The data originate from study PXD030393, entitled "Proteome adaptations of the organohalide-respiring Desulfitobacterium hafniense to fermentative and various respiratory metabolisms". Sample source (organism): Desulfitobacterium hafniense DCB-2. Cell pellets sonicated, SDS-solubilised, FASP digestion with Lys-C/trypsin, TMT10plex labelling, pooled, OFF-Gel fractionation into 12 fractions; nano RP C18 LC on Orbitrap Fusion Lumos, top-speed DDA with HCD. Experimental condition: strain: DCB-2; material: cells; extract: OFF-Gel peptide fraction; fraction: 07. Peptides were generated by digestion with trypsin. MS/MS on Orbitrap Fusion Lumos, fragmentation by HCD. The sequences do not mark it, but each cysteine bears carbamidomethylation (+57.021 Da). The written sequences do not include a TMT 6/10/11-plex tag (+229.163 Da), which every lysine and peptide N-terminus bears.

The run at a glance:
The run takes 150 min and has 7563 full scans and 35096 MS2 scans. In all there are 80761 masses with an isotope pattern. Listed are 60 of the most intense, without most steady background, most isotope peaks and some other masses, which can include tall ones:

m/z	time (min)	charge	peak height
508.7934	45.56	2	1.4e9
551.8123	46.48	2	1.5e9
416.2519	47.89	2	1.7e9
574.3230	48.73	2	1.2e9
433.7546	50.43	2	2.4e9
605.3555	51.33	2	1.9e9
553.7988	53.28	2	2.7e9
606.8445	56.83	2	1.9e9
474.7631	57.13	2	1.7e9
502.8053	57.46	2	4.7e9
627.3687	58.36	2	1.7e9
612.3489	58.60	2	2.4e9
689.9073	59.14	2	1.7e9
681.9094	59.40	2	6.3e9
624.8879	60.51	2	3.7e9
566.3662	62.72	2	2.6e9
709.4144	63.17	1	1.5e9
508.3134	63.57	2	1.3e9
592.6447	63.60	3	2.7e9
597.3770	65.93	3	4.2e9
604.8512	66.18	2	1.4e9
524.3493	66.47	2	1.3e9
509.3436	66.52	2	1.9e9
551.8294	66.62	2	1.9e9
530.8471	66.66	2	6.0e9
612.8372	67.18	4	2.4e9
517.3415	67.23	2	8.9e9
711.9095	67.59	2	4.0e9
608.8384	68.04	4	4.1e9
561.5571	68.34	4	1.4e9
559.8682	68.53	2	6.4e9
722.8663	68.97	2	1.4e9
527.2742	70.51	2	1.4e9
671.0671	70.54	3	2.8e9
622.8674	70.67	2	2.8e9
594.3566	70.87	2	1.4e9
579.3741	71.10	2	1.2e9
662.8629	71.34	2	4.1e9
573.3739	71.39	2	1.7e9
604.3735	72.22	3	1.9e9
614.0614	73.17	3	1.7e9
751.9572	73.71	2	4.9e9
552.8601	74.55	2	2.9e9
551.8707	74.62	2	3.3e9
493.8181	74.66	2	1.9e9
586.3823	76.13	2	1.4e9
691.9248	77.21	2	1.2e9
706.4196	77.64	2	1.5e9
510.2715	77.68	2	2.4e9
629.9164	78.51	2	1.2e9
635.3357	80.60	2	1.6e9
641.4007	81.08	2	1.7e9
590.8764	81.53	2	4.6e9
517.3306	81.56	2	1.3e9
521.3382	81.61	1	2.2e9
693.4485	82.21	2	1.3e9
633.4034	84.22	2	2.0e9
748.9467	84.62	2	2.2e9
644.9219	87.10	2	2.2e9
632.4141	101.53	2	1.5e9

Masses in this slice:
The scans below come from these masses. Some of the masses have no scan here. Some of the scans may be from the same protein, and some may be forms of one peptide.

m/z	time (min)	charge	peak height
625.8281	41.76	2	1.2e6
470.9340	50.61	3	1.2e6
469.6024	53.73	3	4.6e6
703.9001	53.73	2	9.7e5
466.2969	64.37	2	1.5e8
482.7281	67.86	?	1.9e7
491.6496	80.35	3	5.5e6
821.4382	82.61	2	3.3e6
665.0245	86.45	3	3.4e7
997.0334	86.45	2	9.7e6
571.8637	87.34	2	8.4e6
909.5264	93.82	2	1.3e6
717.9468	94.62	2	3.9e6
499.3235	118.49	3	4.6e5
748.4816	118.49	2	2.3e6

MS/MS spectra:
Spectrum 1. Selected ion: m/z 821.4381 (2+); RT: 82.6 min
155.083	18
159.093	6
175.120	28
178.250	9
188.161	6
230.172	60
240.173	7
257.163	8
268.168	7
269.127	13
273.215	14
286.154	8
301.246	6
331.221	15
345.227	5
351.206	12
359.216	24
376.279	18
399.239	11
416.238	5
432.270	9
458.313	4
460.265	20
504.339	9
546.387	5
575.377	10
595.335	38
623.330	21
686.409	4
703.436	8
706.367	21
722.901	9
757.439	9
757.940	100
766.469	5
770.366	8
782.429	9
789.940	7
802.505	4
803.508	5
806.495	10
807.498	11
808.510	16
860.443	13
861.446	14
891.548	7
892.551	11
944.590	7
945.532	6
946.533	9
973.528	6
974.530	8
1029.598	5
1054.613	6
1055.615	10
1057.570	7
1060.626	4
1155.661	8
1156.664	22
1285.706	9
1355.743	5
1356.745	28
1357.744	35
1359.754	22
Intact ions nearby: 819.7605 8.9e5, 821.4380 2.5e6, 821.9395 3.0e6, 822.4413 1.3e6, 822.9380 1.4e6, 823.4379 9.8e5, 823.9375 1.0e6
Peptide: ETYM(ox)PGIM(ox)LAVR
Match confidence: high
Protein: 4-hydroxy-tetrahydrodipicolinate reductase (dapB, B8FQZ3)
Peak annotations:
- y1, 175.12
- whole tag, 230.17
- y2-17, 257.16
- PGI internal, 268.17
- a1, 331.22
- y3, 345.23
- y6-17^2, 351.21
- b1, 359.22
- a2, 432.27
- y4, 458.31
- b2, 460.27
- a3, 595.34
- b3, 623.33
- b4-64, 706.37
- b4, 770.37
- y8-64, 808.51
- b6-64, 860.44
- b6-64 iso1, 861.45
- b7-64, 973.53

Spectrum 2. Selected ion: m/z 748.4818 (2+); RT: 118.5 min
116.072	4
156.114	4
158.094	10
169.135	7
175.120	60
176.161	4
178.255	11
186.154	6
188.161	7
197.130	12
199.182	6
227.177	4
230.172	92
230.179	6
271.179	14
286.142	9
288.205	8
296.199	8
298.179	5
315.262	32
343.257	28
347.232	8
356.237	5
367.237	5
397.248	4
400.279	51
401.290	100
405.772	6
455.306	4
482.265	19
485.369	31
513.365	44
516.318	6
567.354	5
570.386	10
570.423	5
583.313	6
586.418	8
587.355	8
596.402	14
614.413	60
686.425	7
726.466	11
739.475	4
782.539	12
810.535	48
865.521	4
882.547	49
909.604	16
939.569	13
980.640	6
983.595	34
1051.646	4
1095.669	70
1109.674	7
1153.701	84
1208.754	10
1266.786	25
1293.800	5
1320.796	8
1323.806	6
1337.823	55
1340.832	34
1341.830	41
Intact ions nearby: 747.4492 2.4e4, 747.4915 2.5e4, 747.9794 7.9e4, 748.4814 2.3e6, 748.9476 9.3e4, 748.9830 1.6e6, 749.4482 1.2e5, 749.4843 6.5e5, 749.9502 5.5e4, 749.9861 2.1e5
Peptide: LGITPVVADILR
Match confidence: high
Protein: Single-stranded-DNA-specific exonuclease RecJ (Dhaf_3611, B8FQU1)
Peak annotations:
- y1-17, 158.09
- PV-28 internal, 169.14
- y1, 175.12
- PV internal, 197.13
- IL-28 internal, 199.18
- IL internal, 227.18
- whole tag, 230.17
- y2-17, 271.18
- VAD internal, 286.14
- y2, 288.21
- PVV internal, 296.20
- TPV internal, 298.18
- a1, 315.26
- b1, 343.26
- PVVA internal, 367.24
- TPVV internal, 397.25
- b2, 400.28
- y3, 401.29
- PVVAD internal, 482.27
- a3, 485.37
- b3, 513.37
- y4, 516.32
- a4, 586.42
- y5, 587.36
- b4-18, 596.40
- b4, 614.41
- y6, 686.43
- precursor-18^2, 739.48
- a6, 782.54
- b6, 810.54
- y8-17, 865.52
- y8, 882.55
- b7, 909.60
- b8, 980.64
- y9, 983.60
- b9, 1095.67
- y11, 1153.70
- b10, 1208.75

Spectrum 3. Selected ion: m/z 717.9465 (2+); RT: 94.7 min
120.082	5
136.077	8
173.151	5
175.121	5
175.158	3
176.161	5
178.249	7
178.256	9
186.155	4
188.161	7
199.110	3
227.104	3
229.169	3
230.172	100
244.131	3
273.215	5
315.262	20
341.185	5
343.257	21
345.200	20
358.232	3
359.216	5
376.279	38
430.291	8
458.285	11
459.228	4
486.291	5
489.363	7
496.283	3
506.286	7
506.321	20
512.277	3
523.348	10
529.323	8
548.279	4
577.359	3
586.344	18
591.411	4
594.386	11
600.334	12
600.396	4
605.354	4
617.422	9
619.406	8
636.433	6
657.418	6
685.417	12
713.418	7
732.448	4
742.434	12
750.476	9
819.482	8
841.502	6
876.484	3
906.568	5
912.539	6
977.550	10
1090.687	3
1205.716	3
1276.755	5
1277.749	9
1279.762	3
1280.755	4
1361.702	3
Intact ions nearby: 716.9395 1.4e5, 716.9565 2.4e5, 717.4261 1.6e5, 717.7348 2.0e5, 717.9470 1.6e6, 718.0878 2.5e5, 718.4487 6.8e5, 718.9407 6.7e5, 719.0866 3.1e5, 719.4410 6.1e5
Peptide: DLAGVGVAFK
Match confidence: high
Protein: Single-stranded-DNA-specific exonuclease RecJ (Dhaf_3611, B8FQU1)
Peak annotations:
- imm(F), 120.08
- whole tag, 230.17
- b1, 345.20
- y1, 376.28
- a2, 430.29
- b2, 458.29
- y2-17, 506.32
- y2, 523.35
- b3, 529.32
- y3-17, 577.36
- b4, 586.34
- y3, 594.39
- a5, 657.42
- b5, 685.42
- b6, 742.43
- y5, 750.48
- b7, 841.50
- y7, 906.57
- b8, 912.54
- y9, 1090.69

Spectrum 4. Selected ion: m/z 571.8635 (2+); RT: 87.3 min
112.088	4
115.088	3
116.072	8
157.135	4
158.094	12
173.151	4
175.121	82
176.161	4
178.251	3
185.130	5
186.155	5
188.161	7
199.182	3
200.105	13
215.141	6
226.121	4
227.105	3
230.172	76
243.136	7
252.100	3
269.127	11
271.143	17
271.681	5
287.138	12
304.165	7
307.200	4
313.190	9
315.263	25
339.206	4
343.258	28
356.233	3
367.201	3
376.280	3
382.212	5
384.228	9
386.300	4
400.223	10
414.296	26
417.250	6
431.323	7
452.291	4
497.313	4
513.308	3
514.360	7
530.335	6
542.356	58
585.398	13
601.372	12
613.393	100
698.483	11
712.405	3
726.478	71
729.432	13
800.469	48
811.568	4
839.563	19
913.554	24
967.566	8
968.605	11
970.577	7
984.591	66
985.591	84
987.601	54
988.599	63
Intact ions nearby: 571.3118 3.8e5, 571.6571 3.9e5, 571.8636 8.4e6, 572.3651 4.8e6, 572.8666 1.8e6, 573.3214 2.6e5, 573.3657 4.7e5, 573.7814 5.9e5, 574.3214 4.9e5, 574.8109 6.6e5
Peptide: LAQALLER
Match confidence: high
Protein: Single-stranded-DNA-specific exonuclease RecJ (Dhaf_3611, B8FQU1)
Peak annotations:
- imm(R-17), 112.09
- AL-28 internal, 157.14
- y1-17, 158.09
- y1, 175.12
- AL internal, 185.13
- AQ internal, 200.11
- LE-28 internal, 215.14
- whole tag, 230.17
- LE internal, 243.14
- AQA internal, 271.14
- y2-17, 287.14
- y2, 304.17
- QAL internal, 313.19
- a1, 315.26
- b1, 343.26
- AQAL internal, 384.23
- a2, 386.30
- y3-17, 400.22
- b2, 414.30
- y3, 417.25
- y4-17, 513.31
- a3, 514.36
- y4, 530.34
- b3, 542.36
- a4, 585.40
- y5, 601.37
- b4, 613.39
- a5, 698.48
- y6-17, 712.41
- b5, 726.48
- y6, 729.43
- y7, 800.47
- a6, 811.57
- b6, 839.56
- b7, 968.61

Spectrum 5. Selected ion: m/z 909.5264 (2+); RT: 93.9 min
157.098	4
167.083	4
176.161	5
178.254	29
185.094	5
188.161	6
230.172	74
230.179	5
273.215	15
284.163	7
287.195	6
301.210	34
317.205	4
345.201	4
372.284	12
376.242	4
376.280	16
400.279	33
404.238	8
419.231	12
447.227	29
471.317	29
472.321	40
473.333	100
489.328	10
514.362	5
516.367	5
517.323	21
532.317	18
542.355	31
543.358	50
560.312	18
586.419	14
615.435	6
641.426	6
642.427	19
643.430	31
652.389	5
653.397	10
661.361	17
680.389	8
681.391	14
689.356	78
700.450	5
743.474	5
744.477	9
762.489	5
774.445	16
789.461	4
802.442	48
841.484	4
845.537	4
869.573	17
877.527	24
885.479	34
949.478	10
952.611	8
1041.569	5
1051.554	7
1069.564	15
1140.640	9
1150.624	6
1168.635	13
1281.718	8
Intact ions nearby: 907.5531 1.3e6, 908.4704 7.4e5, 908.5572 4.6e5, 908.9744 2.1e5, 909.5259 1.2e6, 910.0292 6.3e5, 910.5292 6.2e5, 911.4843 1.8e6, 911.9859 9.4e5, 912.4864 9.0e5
Peptide: GCIELM(ox)PSVLPK
Match confidence: high
Protein: Formate dehydrogenase (Dhaf_1509, B8FP36)
Peak annotations:
- whole tag, 230.17
- PSV internal, 284.16
- b1, 287.20
- y1, 376.28
- a2, 419.23
- b2, 447.23
- y2, 473.33
- a3, 532.32
- b3, 560.31
- y3, 586.42
- a4, 661.36
- b4, 689.36
- a5, 774.45
- b5, 802.44
- y6, 869.57
- precursor-64^2, 877.53
- b6-64, 885.48
- b6, 949.48
- y7-64, 952.61
- b8-64, 1069.56
- b9-64, 1168.64
- b10-64, 1281.72

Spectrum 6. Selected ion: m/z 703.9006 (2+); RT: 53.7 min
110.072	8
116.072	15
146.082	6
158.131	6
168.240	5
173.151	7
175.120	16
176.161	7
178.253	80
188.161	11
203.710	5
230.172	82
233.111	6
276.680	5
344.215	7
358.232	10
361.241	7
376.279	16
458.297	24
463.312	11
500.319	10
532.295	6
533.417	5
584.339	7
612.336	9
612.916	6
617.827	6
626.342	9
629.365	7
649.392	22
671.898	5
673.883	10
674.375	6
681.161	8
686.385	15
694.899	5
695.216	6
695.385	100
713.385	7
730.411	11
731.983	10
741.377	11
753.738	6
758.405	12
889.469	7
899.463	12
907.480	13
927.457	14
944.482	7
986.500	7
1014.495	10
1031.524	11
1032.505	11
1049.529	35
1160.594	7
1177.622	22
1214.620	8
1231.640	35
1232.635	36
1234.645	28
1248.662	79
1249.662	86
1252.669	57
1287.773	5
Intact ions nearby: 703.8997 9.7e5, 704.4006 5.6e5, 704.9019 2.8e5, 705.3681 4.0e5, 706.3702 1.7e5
Peptide: NREEWSK
Match confidence: high
Protein: Single-stranded-DNA-specific exonuclease RecJ (Dhaf_3611, B8FQU1)
Peak annotations:
- whole tag, 230.17
- b1, 344.22
- y1, 376.28
- y2, 463.31
- b2, 500.32
- y6^2, 532.30
- b3-17, 612.34
- b3, 629.37
- y3, 649.39
- precursor-18^2, 694.90
- precursor-17^2, 695.39
- a4, 730.41
- b4-17, 741.38
- b4, 758.41
- y5-18, 889.47
- y5, 907.48
- b5-17, 927.46
- b5, 944.48
- b6-17, 1014.50
- b6, 1031.52

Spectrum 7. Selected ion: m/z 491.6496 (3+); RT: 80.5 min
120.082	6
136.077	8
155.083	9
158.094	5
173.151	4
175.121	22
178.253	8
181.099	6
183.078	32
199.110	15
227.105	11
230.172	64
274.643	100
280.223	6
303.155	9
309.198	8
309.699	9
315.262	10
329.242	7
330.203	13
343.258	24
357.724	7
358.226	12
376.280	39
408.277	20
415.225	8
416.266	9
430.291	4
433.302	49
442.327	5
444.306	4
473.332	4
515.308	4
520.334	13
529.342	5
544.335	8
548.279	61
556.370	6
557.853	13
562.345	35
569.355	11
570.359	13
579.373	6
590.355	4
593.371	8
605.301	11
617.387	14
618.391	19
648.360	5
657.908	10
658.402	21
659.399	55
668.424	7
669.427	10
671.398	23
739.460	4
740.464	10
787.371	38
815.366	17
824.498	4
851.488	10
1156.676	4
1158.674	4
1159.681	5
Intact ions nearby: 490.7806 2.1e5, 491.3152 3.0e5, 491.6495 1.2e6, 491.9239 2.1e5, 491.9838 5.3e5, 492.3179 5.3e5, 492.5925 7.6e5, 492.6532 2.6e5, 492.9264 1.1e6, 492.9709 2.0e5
Peptide: KLDLEGALR
Match confidence: fairly high
Protein: Single-stranded-DNA-specific exonuclease RecJ (Dhaf_3611, B8FQU1)
Peak annotations:
- y1-17, 158.09
- y1, 175.12
- whole tag, 230.17
- b3^2, 408.28
- y4, 416.27
- b5-18^2, 520.33
- b5^2, 529.34
- b6^2, 557.85
- b7^2, 593.37

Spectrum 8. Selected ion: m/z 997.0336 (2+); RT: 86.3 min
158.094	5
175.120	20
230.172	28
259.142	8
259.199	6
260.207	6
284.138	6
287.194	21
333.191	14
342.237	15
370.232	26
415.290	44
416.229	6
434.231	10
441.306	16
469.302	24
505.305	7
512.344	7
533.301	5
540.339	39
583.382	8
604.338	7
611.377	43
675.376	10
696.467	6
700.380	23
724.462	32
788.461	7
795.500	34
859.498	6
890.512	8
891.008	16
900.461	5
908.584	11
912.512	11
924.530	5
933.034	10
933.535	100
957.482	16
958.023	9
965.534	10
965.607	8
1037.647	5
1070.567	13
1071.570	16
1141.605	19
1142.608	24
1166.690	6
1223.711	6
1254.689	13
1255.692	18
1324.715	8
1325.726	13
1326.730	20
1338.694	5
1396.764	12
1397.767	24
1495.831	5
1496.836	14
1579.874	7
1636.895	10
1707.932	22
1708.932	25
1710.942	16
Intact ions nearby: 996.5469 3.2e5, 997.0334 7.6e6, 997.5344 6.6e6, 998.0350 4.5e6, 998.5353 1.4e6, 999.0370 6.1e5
Peptide: GM(ox)VAALALGAEGVQM(ox)GTR
Match confidence: fairly high
Protein: Probable nitronate monooxygenase (Dhaf_3819, B8FRS5)
Peak annotations:
- y1-17, 158.09
- y1, 175.12
- whole tag, 230.17
- y2-17, 259.14
- a1, 259.20
- b1, 287.19
- y3, 333.19
- b2-64, 370.23
- y4-64, 416.23
- b2, 434.23
- b3-64, 469.30
- a3, 505.31
- b3, 533.30
- b4-64, 540.34
- b4, 604.34
- b5-64, 611.38
- b5, 675.38
- y7-64, 700.38
- b6-64, 724.46
- b6, 788.46
- b7-64, 795.50
- b7, 859.50
- y9-64, 900.46
- b8-64, 908.58
- y10-64, 957.48
- b9-64, 965.61
- y11-64, 1070.57
- y11-64 iso1, 1071.57
- y12-64, 1141.61
- y12-64 iso1, 1142.61
- y13-64, 1254.69
- y13-64 iso1, 1255.69
- y14-64, 1325.73
- y14-64 iso1, 1326.73
- y15-64, 1396.76
- b14-18, 1495.83

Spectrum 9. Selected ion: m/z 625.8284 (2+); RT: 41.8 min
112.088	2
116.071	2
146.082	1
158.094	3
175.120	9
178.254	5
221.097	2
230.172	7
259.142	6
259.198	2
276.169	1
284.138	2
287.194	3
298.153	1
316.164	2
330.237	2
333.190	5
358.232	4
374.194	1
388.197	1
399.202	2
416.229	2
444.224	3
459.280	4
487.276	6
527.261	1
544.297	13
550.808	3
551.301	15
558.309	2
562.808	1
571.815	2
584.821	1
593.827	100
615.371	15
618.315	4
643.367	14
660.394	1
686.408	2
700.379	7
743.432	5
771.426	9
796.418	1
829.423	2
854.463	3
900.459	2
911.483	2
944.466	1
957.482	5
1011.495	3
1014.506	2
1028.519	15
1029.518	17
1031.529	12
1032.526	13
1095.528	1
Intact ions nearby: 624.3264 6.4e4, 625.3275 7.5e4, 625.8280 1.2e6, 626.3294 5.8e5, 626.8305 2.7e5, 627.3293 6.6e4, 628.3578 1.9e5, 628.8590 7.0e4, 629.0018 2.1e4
Against scan 8, the neutral mass is about 742.41 Da lighter. Recurring here: that scan's b1, y1 and y3.
Peptide: GAEGVQM(ox)GTR
Match confidence: high
Protein: Probable nitronate monooxygenase (Dhaf_3819, B8FRS5)
Peak annotations:
- imm(R-17), 112.09
- y1-17, 158.09
- y1, 175.12
- whole tag, 230.17
- y2-17, 259.14
- a1, 259.20
- y2, 276.17
- b1, 287.19
- y3-17, 316.16
- a2, 330.24
- y3, 333.19
- b2, 358.23
- y4-64, 416.23
- a3, 459.28
- b3, 487.28
- b4, 544.30
- precursor-64^2, 593.83
- a5, 615.37
- b5, 643.37
- y7-64, 700.38
- a6, 743.43
- b6, 771.43
- y8-64, 829.42
- b7-64, 854.46
- b7-18, 900.46
- b8-64, 911.48
- b8-18, 957.48

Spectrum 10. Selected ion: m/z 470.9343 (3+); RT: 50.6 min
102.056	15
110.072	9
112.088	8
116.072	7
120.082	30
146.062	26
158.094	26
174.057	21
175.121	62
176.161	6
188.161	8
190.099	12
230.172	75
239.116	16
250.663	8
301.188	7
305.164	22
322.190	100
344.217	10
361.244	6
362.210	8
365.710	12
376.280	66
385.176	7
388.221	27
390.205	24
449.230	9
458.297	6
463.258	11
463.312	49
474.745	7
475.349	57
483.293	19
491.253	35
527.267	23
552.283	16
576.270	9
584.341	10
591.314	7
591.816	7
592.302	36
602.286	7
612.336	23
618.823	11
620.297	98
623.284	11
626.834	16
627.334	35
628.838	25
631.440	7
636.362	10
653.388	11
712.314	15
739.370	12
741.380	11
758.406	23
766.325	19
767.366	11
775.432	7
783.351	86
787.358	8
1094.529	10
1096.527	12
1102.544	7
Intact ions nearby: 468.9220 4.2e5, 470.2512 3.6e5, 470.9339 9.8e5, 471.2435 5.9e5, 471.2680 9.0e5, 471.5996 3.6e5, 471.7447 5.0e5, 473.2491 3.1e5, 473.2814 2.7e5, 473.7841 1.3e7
Relative to scan 6, the neutral mass is about 3.99 Da heavier. Recurring here: that scan's b1, b4, y1 and y2. Moved by the same mass: that scan's y3 to 653.39.
Peptide: NREEW(kyn)SK
Match confidence: fairly high
Protein: Single-stranded-DNA-specific exonuclease RecJ (Dhaf_3611, B8FQU1)
Peak annotations:
- imm(E), 102.06
- imm(R-17), 112.09
- whole tag, 230.17
- b2^2, 250.66
- b1, 344.22
- y1, 376.28
- y2, 463.31
- b5^2, 474.75
- b2-17, 483.29
- b3-17, 612.34
- y3-17, 636.36
- y3, 653.39
- b4-17, 741.38
- b4, 758.41

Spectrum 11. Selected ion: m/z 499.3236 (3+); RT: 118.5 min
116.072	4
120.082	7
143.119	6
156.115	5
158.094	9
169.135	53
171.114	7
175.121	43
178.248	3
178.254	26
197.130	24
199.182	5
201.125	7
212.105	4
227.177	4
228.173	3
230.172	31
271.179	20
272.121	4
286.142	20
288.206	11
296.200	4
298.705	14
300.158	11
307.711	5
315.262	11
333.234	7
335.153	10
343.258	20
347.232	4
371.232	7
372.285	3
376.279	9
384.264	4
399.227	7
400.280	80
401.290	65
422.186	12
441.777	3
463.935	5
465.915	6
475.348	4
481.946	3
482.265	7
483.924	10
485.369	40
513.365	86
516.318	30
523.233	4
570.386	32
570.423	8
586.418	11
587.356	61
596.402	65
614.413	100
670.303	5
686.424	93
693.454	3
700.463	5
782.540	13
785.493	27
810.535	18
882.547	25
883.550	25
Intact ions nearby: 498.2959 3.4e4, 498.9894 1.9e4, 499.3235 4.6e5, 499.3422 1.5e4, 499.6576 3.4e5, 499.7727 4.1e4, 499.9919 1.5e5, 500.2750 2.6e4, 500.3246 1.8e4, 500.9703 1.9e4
The same neutral mass as scan 2, in a different charge state and at about the same time. The peaks in common include scan 2's b6, y1, y2, y3, y4, y5, y6 and y8.
Peptide: LGITPVVADILR
Match confidence: high
Protein: Single-stranded-DNA-specific exonuclease RecJ (Dhaf_3611, B8FQU1)
Peak annotations:
- GI-28 internal, 143.12
- y1-17, 158.09
- PV-28 internal, 169.14
- GI internal, 171.11
- y1, 175.12
- PV internal, 197.13
- IL-28 internal, 199.18
- IL internal, 227.18
- whole tag, 230.17
- y2-17, 271.18
- VAD internal, 286.14
- y2, 288.21
- PVV internal, 296.20
- ADI internal, 300.16
- a1, 315.26
- b1, 343.26
- a2, 372.29
- y3-17, 384.26
- VADI internal, 399.23
- b2, 400.28
- y3, 401.29
- y8^2, 441.78
- PVVAD internal, 482.27
- a3, 485.37
- b3, 513.37
- y4, 516.32
- a4, 586.42
- y5, 587.36
- b4-18, 596.40
- b4, 614.41
- y6, 686.42
- b5-18, 693.45
- a6, 782.54
- y7, 785.49
- b6, 810.54
- y8, 882.55
- y8 iso1, 883.55

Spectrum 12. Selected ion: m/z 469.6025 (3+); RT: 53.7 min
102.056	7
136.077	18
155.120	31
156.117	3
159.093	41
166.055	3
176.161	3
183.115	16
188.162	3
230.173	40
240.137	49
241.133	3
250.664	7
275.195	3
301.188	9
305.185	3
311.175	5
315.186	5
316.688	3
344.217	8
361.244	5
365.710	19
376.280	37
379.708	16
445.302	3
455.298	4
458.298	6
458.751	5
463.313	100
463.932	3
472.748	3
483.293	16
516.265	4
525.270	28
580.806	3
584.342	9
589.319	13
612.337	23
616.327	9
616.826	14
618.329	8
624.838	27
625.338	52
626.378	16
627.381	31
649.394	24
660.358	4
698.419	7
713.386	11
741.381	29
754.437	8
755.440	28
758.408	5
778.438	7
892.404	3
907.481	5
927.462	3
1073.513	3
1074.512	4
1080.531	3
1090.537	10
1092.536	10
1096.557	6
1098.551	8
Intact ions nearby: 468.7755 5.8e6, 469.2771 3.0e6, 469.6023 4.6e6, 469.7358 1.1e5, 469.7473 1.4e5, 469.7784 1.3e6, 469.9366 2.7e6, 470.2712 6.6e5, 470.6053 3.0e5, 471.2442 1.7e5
Same neutral mass as scan 6, in a different charge state and at about the same time. The peaks in common include that scan's b1, b4, y1, y2, y3 and y5.
Peptide: NREEWSK
Match confidence: high
Protein: Single-stranded-DNA-specific exonuclease RecJ (Dhaf_3611, B8FQU1)
Peak annotations:
- imm(E), 102.06
- imm(W), 159.09
- whole tag, 230.17
- b2^2, 250.66
- b3^2, 315.19
- y3-17^2, 316.69
- b1, 344.22
- y1, 376.28
- b4^2, 379.71
- y2-18, 445.30
- y2, 463.31
- precursor-17^3, 463.93
- b5^2, 472.75
- b2-17, 483.29
- b6^2, 516.27
- b3-17, 612.34
- y3, 649.39
- b4-17, 741.38
- b4, 758.41
- y4, 778.44
- y5, 907.48
- b5-17, 927.46

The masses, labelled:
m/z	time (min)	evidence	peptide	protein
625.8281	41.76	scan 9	GAEGVQM(ox)GTR	Probable nitronate monooxygenase (B8FRS5)
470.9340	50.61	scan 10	NREEW(kyn)SK	Single-stranded-DNA-specific exonuclease RecJ (B8FQU1)
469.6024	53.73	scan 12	NREEWSK	Single-stranded-DNA-specific exonuclease RecJ (B8FQU1)
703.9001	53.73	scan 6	NREEWSK	Single-stranded-DNA-specific exonuclease RecJ (B8FQU1)
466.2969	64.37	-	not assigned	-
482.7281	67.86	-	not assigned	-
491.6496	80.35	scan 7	KLDLEGALR	Single-stranded-DNA-specific exonuclease RecJ (B8FQU1)
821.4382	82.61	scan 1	ETYM(ox)PGIM(ox)LAVR	dapB
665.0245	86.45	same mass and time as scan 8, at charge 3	GM(ox)VAALALGAEGVQM(ox)GTR	Probable nitronate monooxygenase (B8FRS5)
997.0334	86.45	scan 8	GM(ox)VAALALGAEGVQM(ox)GTR	Probable nitronate monooxygenase (B8FRS5)
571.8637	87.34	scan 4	LAQALLER	Single-stranded-DNA-specific exonuclease RecJ (B8FQU1)
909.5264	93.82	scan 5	GCIELM(ox)PSVLPK	Formate dehydrogenase (B8FP36)
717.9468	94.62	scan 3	DLAGVGVAFK	Single-stranded-DNA-specific exonuclease RecJ (B8FQU1)
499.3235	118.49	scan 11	LGITPVVADILR	Single-stranded-DNA-specific exonuclease RecJ (B8FQU1)
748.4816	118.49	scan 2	LGITPVVADILR	Single-stranded-DNA-specific exonuclease RecJ (B8FQU1)

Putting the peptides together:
- Scans 2, 3, 4, 6, 7, 10, 11 and 12: 5 peptides of Single-stranded-DNA-specific exonuclease RecJ (Dhaf_3611, B8FQU1). These scans cover residues 26-37, 197-214, 610-616 and 760-768 of its 801 residues.
- Scans 8 and 9: 2 peptides of Probable nitronate monooxygenase (Dhaf_3819, B8FRS5). These scans cover residues 177-194 of its 315 residues.